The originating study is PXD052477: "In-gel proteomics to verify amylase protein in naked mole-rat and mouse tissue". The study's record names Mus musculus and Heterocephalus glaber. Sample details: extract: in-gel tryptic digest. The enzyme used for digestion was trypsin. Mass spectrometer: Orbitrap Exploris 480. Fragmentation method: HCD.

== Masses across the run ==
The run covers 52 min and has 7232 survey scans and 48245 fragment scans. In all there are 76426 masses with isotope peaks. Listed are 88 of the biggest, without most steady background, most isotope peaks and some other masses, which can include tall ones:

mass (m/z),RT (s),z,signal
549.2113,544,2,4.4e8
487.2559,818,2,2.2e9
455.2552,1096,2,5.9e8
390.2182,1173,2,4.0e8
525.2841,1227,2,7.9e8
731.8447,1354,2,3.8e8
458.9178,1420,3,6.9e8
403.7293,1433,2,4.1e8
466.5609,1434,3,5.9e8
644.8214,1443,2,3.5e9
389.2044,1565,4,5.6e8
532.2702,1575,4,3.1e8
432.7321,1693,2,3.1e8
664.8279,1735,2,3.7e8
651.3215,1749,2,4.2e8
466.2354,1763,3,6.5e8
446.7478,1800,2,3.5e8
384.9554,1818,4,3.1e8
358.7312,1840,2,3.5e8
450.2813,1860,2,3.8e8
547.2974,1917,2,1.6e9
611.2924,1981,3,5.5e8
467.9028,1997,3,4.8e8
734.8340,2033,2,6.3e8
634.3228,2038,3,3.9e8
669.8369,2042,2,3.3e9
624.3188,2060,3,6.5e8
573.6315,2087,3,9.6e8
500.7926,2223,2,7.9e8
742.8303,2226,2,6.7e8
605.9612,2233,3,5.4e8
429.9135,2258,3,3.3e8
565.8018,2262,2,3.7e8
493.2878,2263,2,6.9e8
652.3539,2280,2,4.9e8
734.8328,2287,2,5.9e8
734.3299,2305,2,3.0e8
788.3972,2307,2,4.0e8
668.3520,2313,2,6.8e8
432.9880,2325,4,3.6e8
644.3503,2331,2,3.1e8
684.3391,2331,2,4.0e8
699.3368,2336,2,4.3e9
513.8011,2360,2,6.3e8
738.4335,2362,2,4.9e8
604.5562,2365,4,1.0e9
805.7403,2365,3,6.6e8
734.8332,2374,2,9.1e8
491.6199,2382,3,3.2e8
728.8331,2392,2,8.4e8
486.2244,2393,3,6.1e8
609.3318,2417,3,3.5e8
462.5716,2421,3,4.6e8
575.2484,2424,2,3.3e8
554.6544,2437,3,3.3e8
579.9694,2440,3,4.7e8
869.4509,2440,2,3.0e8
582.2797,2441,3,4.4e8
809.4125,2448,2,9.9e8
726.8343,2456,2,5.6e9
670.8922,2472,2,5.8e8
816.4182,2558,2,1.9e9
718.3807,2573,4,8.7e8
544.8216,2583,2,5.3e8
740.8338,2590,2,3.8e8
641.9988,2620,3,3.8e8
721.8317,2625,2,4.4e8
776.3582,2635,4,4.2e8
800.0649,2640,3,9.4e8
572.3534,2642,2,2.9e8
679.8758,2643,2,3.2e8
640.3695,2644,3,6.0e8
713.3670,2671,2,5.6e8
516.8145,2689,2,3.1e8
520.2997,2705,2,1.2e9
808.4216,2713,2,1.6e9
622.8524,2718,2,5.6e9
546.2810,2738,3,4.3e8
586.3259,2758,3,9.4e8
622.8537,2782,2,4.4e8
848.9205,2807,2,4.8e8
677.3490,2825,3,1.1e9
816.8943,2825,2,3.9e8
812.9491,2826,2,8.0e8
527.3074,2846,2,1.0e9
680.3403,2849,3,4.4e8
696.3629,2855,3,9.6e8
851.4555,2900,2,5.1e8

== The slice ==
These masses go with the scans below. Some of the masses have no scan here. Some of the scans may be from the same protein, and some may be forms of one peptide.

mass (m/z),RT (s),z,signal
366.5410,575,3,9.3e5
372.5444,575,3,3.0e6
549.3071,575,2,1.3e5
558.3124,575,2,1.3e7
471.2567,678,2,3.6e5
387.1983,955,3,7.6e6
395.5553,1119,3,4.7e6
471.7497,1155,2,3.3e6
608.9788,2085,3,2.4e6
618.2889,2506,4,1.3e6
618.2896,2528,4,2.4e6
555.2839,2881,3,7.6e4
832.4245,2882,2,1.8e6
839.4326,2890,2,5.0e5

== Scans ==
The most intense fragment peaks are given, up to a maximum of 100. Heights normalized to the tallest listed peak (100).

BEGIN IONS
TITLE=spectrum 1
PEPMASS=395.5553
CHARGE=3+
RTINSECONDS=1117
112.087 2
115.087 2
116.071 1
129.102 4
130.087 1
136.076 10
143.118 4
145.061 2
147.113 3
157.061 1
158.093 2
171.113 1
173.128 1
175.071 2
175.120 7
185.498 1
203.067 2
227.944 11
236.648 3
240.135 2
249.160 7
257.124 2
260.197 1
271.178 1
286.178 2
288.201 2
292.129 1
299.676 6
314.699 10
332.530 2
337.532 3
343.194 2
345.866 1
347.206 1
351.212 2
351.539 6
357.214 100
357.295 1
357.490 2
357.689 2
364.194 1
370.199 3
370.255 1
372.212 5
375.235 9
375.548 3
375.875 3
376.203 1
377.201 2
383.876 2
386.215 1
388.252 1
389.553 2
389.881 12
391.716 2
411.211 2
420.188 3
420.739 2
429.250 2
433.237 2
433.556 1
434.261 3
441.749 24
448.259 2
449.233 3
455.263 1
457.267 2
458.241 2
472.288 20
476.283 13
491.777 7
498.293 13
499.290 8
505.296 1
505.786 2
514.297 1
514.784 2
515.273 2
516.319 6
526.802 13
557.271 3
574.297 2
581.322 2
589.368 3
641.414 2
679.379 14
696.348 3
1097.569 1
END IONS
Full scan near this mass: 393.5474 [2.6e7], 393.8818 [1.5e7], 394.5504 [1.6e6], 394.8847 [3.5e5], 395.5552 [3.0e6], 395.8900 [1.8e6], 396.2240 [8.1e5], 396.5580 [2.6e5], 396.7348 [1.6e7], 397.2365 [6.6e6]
Annotation: {"175.120": "y1 +R", "288.201": "y2 +I", "375.235": "y3 +S", "472.288": "y4 +P", "236.648": "y4(2+)", "314.699": "y5(2+) +R", "372.212": "y6(2+) +D", "357.214": "y9(3+) +GLR", "557.271": "b5", "449.233": "b8(2+) +RPS", "158.093": "y1-NH3", "271.178": "y2-NH3", "455.263": "y4-NH3", "441.749": "y7-NH3(2+)", "498.293": "y8-NH3(2+)", "526.802": "y9-NH3(2+)", "696.348": "b6-NH3", "145.061": "a2", "389.553": "prec-H2O(3+)", "389.881": "prec-NH3(3+)", "112.087": "imm R-NH3"}
Matches: {"DGLRDRPSIR": "99%"}

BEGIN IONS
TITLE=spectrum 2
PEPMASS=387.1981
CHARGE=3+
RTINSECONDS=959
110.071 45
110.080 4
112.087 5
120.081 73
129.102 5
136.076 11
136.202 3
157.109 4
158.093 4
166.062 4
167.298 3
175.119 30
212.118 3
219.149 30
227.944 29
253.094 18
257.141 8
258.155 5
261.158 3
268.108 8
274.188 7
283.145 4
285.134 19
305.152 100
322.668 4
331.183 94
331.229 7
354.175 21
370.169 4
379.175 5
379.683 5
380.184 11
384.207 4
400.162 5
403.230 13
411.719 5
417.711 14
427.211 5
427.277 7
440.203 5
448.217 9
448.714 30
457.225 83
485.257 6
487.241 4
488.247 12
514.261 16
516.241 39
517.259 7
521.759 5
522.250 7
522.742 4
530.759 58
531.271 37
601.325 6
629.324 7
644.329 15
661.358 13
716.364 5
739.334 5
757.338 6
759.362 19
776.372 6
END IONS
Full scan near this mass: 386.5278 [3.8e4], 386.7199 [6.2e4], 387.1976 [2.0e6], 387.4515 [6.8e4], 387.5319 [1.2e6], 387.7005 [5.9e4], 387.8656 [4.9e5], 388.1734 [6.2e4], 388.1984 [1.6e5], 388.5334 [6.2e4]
Annotation: {"175.119": "y1 +R", "661.358": "y5", "331.183": "y5(2+)", "457.225": "y7(2+) +HD", "305.152": "y7(3+)", "530.759": "y8(2+) +F", "354.175": "y8(3+)", "384.207": "b3 +VFH", "157.109": "y1-H2O", "158.093": "y1-NH3", "427.277": "y3-NH3", "644.329": "y5-NH3", "322.668": "y5-NH3(2+)", "759.362": "y6-NH3", "380.184": "y6-NH3(2+)", "448.217": "y7-H2O(2+)", "448.714": "y7-NH3(2+)", "521.759": "y8-H2O(2+)", "522.250": "y8-NH3(2+)", "219.149": "a2", "253.094": "int(HD)", "257.141": "int(FH-CO)", "285.134": "int(FH)", "400.162": "int(FHD)", "110.071": "imm H", "112.087": "imm R-NH3", "120.081": "imm F"}
Matches: {"VFHDGC[Carbamidomethyl]LRR": "85%"}

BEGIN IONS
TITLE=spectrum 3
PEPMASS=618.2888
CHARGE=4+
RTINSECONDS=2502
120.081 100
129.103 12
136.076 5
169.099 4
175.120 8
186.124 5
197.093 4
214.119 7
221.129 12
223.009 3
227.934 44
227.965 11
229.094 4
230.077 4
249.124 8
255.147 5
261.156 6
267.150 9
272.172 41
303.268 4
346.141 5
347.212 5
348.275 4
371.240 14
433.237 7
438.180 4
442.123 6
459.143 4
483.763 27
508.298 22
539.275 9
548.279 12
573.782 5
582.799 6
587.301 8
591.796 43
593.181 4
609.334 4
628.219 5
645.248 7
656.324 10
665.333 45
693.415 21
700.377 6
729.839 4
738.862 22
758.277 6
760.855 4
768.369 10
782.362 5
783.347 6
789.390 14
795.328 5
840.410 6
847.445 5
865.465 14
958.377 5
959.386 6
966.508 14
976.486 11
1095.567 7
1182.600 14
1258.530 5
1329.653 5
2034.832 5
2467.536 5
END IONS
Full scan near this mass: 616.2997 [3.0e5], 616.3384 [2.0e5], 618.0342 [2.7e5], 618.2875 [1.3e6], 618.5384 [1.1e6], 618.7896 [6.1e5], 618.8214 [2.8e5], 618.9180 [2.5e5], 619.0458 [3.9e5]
Annotation: {"175.120": "y1 +R", "272.172": "y2 +P", "371.240": "y3 +V", "186.124": "y3(2+)", "508.298": "y4 +H", "693.415": "y6 +GK", "347.212": "y6(2+)", "865.465": "y8 +GN[Deamidated]", "433.237": "y8(2+)", "966.508": "y9 +T", "483.763": "y9(2+)", "1095.567": "y10 +E", "548.279": "y10(2+)", "1182.600": "y11 +S", "591.796": "y11(2+)", "1329.653": "y12 +F", "665.333": "y12(2+)", "738.862": "y13(2+) +F", "789.390": "y14(2+) +T", "214.119": "b2 +VN", "645.248": "b6", "255.147": "y2-NH3", "539.275": "y10-H2O(2+)", "582.799": "y11-H2O(2+)", "656.324": "y12-H2O(2+)", "197.093": "b2-NH3", "628.219": "b6-NH3", "221.129": "int(FT-CO)", "229.094": "int(NN)", "230.077": "int(ND)", "249.124": "int(FT)", "120.081": "imm F"}
Matches: {"VNNDDSFTTFFSETGN[Deamidated]GKHVPR": "98%"}

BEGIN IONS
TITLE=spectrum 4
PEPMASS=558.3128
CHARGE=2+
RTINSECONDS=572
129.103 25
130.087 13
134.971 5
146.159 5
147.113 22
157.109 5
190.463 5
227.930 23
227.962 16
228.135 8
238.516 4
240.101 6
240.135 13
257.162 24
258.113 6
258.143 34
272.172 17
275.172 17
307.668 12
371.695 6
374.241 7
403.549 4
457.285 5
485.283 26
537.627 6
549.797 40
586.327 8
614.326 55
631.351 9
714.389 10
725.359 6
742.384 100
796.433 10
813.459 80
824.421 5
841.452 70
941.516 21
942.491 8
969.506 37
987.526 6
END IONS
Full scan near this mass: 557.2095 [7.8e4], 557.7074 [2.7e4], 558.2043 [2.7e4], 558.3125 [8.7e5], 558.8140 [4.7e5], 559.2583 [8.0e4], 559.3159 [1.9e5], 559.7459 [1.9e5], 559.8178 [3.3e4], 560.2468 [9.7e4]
Annotation: {"147.113": "y1 +K", "275.172": "y2 +Q", "374.241": "y3 +V", "485.283": "b4", "614.326": "b5 +E", "307.668": "b5(2+)", "742.384": "b6 +Q", "371.695": "b6(2+)", "841.452": "b7 +V", "969.506": "b8 +Q", "129.103": "y1-H2O", "130.087": "y1-NH3", "257.162": "y2-H2O", "258.143": "y2-NH3", "942.491": "y8-NH3", "725.359": "b6-NH3", "824.421": "b7-NH3", "457.285": "a4", "586.327": "a5", "714.389": "a6", "813.459": "a7", "941.516": "a8", "549.797": "prec-NH3(2+)", "228.135": "int(QV)"}
Matches: {"RQTVEQVQK": "99%"}

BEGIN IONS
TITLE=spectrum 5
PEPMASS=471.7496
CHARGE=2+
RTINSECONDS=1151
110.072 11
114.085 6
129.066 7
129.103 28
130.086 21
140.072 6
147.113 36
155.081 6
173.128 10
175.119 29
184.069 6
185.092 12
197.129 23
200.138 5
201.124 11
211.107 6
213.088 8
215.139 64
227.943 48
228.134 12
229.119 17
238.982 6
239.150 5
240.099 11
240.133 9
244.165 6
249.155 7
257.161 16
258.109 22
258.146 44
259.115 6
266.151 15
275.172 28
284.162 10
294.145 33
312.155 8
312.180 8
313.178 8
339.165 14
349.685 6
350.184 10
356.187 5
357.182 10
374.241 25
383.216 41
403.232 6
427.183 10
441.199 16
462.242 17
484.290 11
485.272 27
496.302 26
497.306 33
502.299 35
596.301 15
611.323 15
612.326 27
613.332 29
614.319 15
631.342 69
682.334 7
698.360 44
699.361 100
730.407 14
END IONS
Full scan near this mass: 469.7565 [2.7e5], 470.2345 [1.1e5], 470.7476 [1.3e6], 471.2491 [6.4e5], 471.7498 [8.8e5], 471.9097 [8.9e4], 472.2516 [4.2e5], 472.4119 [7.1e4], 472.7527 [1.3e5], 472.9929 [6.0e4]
Compared with scan 4, this peptide measures about 173.13 Da lighter. The peaks in common include scan 4's y1, y2 and y3. Shifted by that mass: scan 4's b4 to 312.155 (b3 here), b5 to 441.199 (b4 here).
Annotation: {"147.113": "y1 +K", "275.172": "y2 +Q", "374.241": "y3 +V", "502.299": "y4 +Q", "631.342": "y5 +E", "730.407": "y6 +V", "213.088": "b2 +[Gln->pyro-Glu]-QT", "312.155": "b3 +V", "441.199": "b4 +E", "129.103": "y1-H2O", "130.086": "y1-NH3", "257.161": "y2-H2O", "258.146": "y2-NH3", "484.290": "y4-H2O", "485.272": "y4-NH3", "613.332": "y5-H2O", "614.319": "y5-NH3", "294.145": "b3-H2O", "185.092": "a2", "284.162": "a3"}
Matches: {"[Gln->pyro-Glu]-QTVEQVQK": "99%"}

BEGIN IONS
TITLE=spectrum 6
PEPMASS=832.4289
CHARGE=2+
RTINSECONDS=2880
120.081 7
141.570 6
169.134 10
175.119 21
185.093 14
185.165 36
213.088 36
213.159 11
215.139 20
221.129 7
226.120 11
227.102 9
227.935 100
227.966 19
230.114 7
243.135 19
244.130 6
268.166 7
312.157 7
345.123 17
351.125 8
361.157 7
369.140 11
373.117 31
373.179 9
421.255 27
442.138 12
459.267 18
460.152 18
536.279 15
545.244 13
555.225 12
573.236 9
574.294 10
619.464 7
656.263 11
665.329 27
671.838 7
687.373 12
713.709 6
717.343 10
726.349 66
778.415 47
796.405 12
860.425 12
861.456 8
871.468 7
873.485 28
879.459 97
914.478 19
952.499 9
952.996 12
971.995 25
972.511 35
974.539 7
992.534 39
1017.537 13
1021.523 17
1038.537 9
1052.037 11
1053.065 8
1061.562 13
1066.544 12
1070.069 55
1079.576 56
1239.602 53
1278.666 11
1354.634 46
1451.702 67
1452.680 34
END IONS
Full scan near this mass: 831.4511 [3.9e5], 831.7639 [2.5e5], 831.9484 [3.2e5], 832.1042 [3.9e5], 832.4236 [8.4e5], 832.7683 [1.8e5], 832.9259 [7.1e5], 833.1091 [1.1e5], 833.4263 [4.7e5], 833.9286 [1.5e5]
Annotation: {"175.119": "y1 +R", "421.255": "y3 +FV", "536.279": "y4 +D", "665.329": "y5 +E", "778.415": "y6 +L", "879.459": "y7 +T", "992.534": "y8 +L", "1079.576": "y9 +S", "1239.602": "y10 +C[Carbamidomethyl]", "1354.634": "y11 +D", "1451.702": "y12 +P", "726.349": "y12(2+)", "213.159": "b2 +VI", "861.456": "y7-H2O", "974.539": "y8-H2O", "1061.562": "y9-H2O", "717.343": "y12-H2O(2+)", "185.165": "a2", "185.093": "int(PD-CO)", "213.088": "int(PD)", "215.139": "int(LT)", "243.135": "int(LE)", "361.157": "int(C[Carbamidomethyl]SL)", "373.117": "int(PDC[Carbamidomethyl])", "460.152": "int(PDC[Carbamidomethyl]S)", "573.236": "int(PDC[Carbamidomethyl]SL)", "120.081": "imm F"}
Matches: {"VIPDC[Carbamidomethyl]SLTLEDFVR": "90%"}

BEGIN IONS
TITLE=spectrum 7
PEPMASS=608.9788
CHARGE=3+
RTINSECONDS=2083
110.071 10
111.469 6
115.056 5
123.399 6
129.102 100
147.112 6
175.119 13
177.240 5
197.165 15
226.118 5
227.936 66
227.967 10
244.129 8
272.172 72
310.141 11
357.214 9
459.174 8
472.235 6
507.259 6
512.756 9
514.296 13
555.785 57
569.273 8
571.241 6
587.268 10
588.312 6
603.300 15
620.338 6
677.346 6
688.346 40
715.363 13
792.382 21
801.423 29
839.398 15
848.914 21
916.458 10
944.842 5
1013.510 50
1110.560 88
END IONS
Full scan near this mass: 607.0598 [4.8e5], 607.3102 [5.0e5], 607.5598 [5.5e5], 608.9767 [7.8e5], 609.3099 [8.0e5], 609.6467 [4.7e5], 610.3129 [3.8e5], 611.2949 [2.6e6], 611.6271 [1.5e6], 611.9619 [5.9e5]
Annotation: {"175.119": "y1 +R", "272.172": "y2 +P", "514.296": "y4 +LE", "688.346": "y5 +C[Propionamide]", "801.423": "y6 +I", "916.458": "y7 +D", "1013.510": "y8 +P", "507.259": "y8(2+)", "1110.560": "y9 +P", "555.785": "y9(2+)", "677.346": "y11(2+) +DK", "848.914": "y14(2+) +LDD", "357.214": "b3 +KLD", "587.268": "b5 +DD", "715.363": "b6 +K", "512.756": "b9(2+) +PPD", "603.300": "prec-NH3(3+)", "244.129": "int(DK)", "310.141": "int(PPD)", "459.174": "int(LDDD)"}
Matches: {"KLDDDKPPDIC[Propionamide]LEPR": "90%"}

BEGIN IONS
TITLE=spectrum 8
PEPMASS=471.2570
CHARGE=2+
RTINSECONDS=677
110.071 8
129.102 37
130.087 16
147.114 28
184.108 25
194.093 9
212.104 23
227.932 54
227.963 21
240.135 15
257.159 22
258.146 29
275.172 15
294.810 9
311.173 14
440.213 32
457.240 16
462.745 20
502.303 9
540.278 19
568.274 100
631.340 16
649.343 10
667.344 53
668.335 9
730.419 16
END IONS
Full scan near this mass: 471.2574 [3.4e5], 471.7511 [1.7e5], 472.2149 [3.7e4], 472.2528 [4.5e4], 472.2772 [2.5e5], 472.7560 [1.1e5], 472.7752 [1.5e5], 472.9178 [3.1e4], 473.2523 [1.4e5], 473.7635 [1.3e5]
Relative to scan 5, the neutral mass is about 0.99 Da lighter. The peaks in common include scan 5's y1, y2, y4, y5 and y6. Moved by the same mass: that scan's b2 to 212.104, b3 to 311.173, b4 to 440.213.
Annotation: {"147.114": "y1 +K", "275.172": "y2 +Q", "502.303": "y4 +QV", "631.340": "y5 +E", "730.419": "y6 +V", "212.104": "b2 +QT[Dehydrated]", "311.173": "b3 +V", "440.213": "b4 +E", "568.274": "b5 +Q", "667.344": "b6 +V", "129.102": "y1-H2O", "130.087": "y1-NH3", "258.146": "y2-NH3", "194.093": "b2-H2O", "649.343": "b6-H2O", "184.108": "a2", "540.278": "a5", "462.745": "prec-NH3(2+)"}
Matches: {"QT[Dehydrated]VEQVQK": "90%"}

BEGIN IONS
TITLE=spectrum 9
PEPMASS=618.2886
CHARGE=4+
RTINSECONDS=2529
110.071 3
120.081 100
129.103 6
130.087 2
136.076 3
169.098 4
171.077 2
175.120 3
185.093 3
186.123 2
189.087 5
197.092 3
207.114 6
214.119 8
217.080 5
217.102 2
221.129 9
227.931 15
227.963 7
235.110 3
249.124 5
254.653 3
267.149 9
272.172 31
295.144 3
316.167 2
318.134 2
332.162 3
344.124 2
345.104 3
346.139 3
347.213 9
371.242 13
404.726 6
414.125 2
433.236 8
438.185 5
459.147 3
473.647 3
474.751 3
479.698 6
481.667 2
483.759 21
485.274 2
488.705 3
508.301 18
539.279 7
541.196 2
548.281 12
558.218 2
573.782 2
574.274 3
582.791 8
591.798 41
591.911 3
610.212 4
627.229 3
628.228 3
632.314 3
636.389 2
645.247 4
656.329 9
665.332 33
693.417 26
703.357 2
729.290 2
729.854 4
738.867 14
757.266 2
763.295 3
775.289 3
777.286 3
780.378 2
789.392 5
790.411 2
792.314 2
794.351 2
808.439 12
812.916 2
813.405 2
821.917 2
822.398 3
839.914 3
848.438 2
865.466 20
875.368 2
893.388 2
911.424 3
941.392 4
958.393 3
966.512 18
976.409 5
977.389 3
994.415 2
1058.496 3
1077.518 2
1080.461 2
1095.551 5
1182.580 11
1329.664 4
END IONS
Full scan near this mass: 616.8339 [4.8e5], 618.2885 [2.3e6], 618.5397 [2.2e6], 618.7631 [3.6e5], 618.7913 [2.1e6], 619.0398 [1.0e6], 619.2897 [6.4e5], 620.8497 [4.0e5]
Same precursor as scan 3 and at about the same time. Recurring here: scan 3's y10, y10(2+), y11, y11(2+), y12, y12(2+), y13(2+) and y14(2+).
Annotation: {"175.120": "y1 +R", "272.172": "y2 +P", "371.242": "y3 +V", "186.123": "y3(2+)", "508.301": "y4 +H", "254.653": "y4(2+)", "636.389": "y5 +K", "693.417": "y6 +G", "347.213": "y6(2+)", "808.439": "y7 +N[Deamidated]", "404.726": "y7(2+)", "865.466": "y8 +G", "433.236": "y8(2+)", "966.512": "y9 +T", "483.759": "y9(2+)", "1095.551": "y10 +E", "548.281": "y10(2+)", "1182.580": "y11 +S", "591.798": "y11(2+)", "1329.664": "y12 +F", "665.332": "y12(2+)", "738.867": "y13(2+) +F", "789.392": "y14(2+) +T", "839.914": "y15(2+) +T", "214.119": "b2 +VN", "558.218": "b5 +NDD", "645.247": "b6 +S", "792.314": "b7 +F", "994.415": "b9 +TT", "848.438": "y8-NH3", "474.751": "y9-H2O(2+)", "539.279": "y10-H2O(2+)", "582.791": "y11-H2O(2+)", "656.329": "y12-H2O(2+)", "729.854": "y13-H2O(2+)", "780.378": "y14-H2O(2+)", "197.092": "b2-NH3", "541.196": "b5-NH3", "627.229": "b6-H2O", "628.228": "b6-NH3", "775.289": "b7-NH3", "976.409": "b9-H2O", "977.389": "b9-NH3", "189.087": "int(SE-CO)", "207.114": "int(SF-CO)", "217.080": "int(SE)", "221.129": "int(FT-CO)", "235.110": "int(SF)", "249.124": "int(FT)", "267.149": "int(FF-CO)", "295.144": "int(FF)", "345.104": "int(NDD)", "459.147": "int(NNDD)", "110.071": "imm H", "120.081": "imm F"}
Matches: {"VNNDDSFTTFFSETGN[Deamidated]GKHVPR": "99%"}

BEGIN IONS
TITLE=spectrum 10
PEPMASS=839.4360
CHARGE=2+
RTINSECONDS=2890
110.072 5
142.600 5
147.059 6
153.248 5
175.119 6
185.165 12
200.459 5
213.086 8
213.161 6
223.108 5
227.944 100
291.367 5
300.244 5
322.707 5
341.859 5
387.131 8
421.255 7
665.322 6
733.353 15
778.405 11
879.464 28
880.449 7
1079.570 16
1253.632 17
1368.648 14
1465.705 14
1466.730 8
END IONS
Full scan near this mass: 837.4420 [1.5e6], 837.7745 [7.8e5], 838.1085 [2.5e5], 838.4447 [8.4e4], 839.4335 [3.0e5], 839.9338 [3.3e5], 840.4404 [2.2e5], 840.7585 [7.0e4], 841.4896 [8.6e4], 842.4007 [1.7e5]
Compared with scan 6, the neutral mass is about 14.01 Da heavier. Shared peaks include that scan's b2, y1, y3, y5, y6, y7 and y9. Moved by the same mass, divided by the ion's charge: that scan's y10 to 1253.632, y11 to 1368.648, y12 to 1465.705, y12(2+) to 733.353.
Annotation: {"175.119": "y1 +R", "421.255": "y3 +FV", "665.322": "y5 +ED", "778.405": "y6 +L", "879.464": "y7 +T", "1079.570": "y9 +SL", "1253.632": "y10 +C[Propionamide]", "1368.648": "y11 +D", "1465.705": "y12 +P", "733.353": "y12(2+)", "213.161": "b2 +VI", "185.165": "a2", "213.086": "int(PD)", "387.131": "int(PDC[Propionamide])"}
Matches: {"VIPDC[Propionamide]SLTLEDFVR": "90%"}

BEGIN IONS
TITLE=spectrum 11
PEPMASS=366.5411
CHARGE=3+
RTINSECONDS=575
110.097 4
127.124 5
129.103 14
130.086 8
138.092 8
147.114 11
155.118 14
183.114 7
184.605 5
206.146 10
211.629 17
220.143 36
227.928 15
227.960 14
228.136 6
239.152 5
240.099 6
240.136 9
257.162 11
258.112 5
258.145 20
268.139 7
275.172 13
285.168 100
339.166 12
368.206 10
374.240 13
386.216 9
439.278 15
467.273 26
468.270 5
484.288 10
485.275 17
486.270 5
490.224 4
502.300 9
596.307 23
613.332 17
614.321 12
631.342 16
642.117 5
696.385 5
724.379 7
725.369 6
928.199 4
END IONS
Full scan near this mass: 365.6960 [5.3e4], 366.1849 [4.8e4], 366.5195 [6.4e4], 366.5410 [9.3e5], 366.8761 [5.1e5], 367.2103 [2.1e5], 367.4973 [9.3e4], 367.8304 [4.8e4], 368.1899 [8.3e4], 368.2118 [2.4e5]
Compared with scan 4, this peptide measures about 18.01 Da lighter. Shared peaks include that scan's y1, y2 and y3. Moved by the same mass: scan 4's b4 to 467.273, b6 to 724.379.
Annotation: {"147.114": "y1 +K", "275.172": "y2 +Q", "138.092": "y2(2+)", "374.240": "y3 +V", "502.300": "y4 +Q", "631.342": "y5 +E", "285.168": "b2 +RQ", "368.206": "b3 +T[Dehydrated]", "184.605": "b3(2+)", "467.273": "b4 +V", "724.379": "b6 +EQ", "129.103": "y1-H2O", "130.086": "y1-NH3", "257.162": "y2-H2O", "258.145": "y2-NH3", "484.288": "y4-H2O", "485.275": "y4-NH3", "613.332": "y5-H2O", "614.321": "y5-NH3", "268.139": "b2-NH3", "439.278": "a4", "155.118": "int(T[Dehydrated]V-CO)", "183.114": "int(T[Dehydrated]V)", "228.136": "int(QV)"}
Matches: {"RQT[Dehydrated]VEQVQK": "85%"}

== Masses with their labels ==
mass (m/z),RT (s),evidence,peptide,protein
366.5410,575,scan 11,RQT[Dehydrated]VEQVQK,Phf24
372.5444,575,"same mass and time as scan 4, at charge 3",RQTVEQVQK,Phf24
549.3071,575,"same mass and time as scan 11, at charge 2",RQT[Dehydrated]VEQVQK,Phf24
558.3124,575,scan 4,RQTVEQVQK,Phf24
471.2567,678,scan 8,QT[Dehydrated]VEQVQK,Phf24
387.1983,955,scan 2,VFHDGC[Carbamidomethyl]LRR,Phf24
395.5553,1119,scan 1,DGLRDRPSIR,Phf24
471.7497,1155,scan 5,[Gln->pyro-Glu]-QTVEQVQK,Phf24
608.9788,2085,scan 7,KLDDDKPPDIC[Propionamide]LEPR,Phf24
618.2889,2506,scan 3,VNNDDSFTTFFSETGN[Deamidated]GKHVPR,Tubulin alpha chain (G5BWP1)
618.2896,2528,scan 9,VNNDDSFTTFFSETGN[Deamidated]GKHVPR,Tubulin alpha chain (G5BWP1)
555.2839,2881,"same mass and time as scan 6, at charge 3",VIPDC[Carbamidomethyl]SLTLEDFVR,Phf24
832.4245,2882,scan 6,VIPDC[Carbamidomethyl]SLTLEDFVR,Phf24
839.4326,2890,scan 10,VIPDC[Propionamide]SLTLEDFVR,Phf24

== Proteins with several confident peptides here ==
- Scans 1, 2, 4, 5, 6, 7, 8, 10 and 11: 6 peptides of PHD finger protein 24 (Phf24, Q80TL4, Mus musculus). These scans cover residues 8-16, 26-35, 110-124, 153-161 and 212-225 of its 400 residues.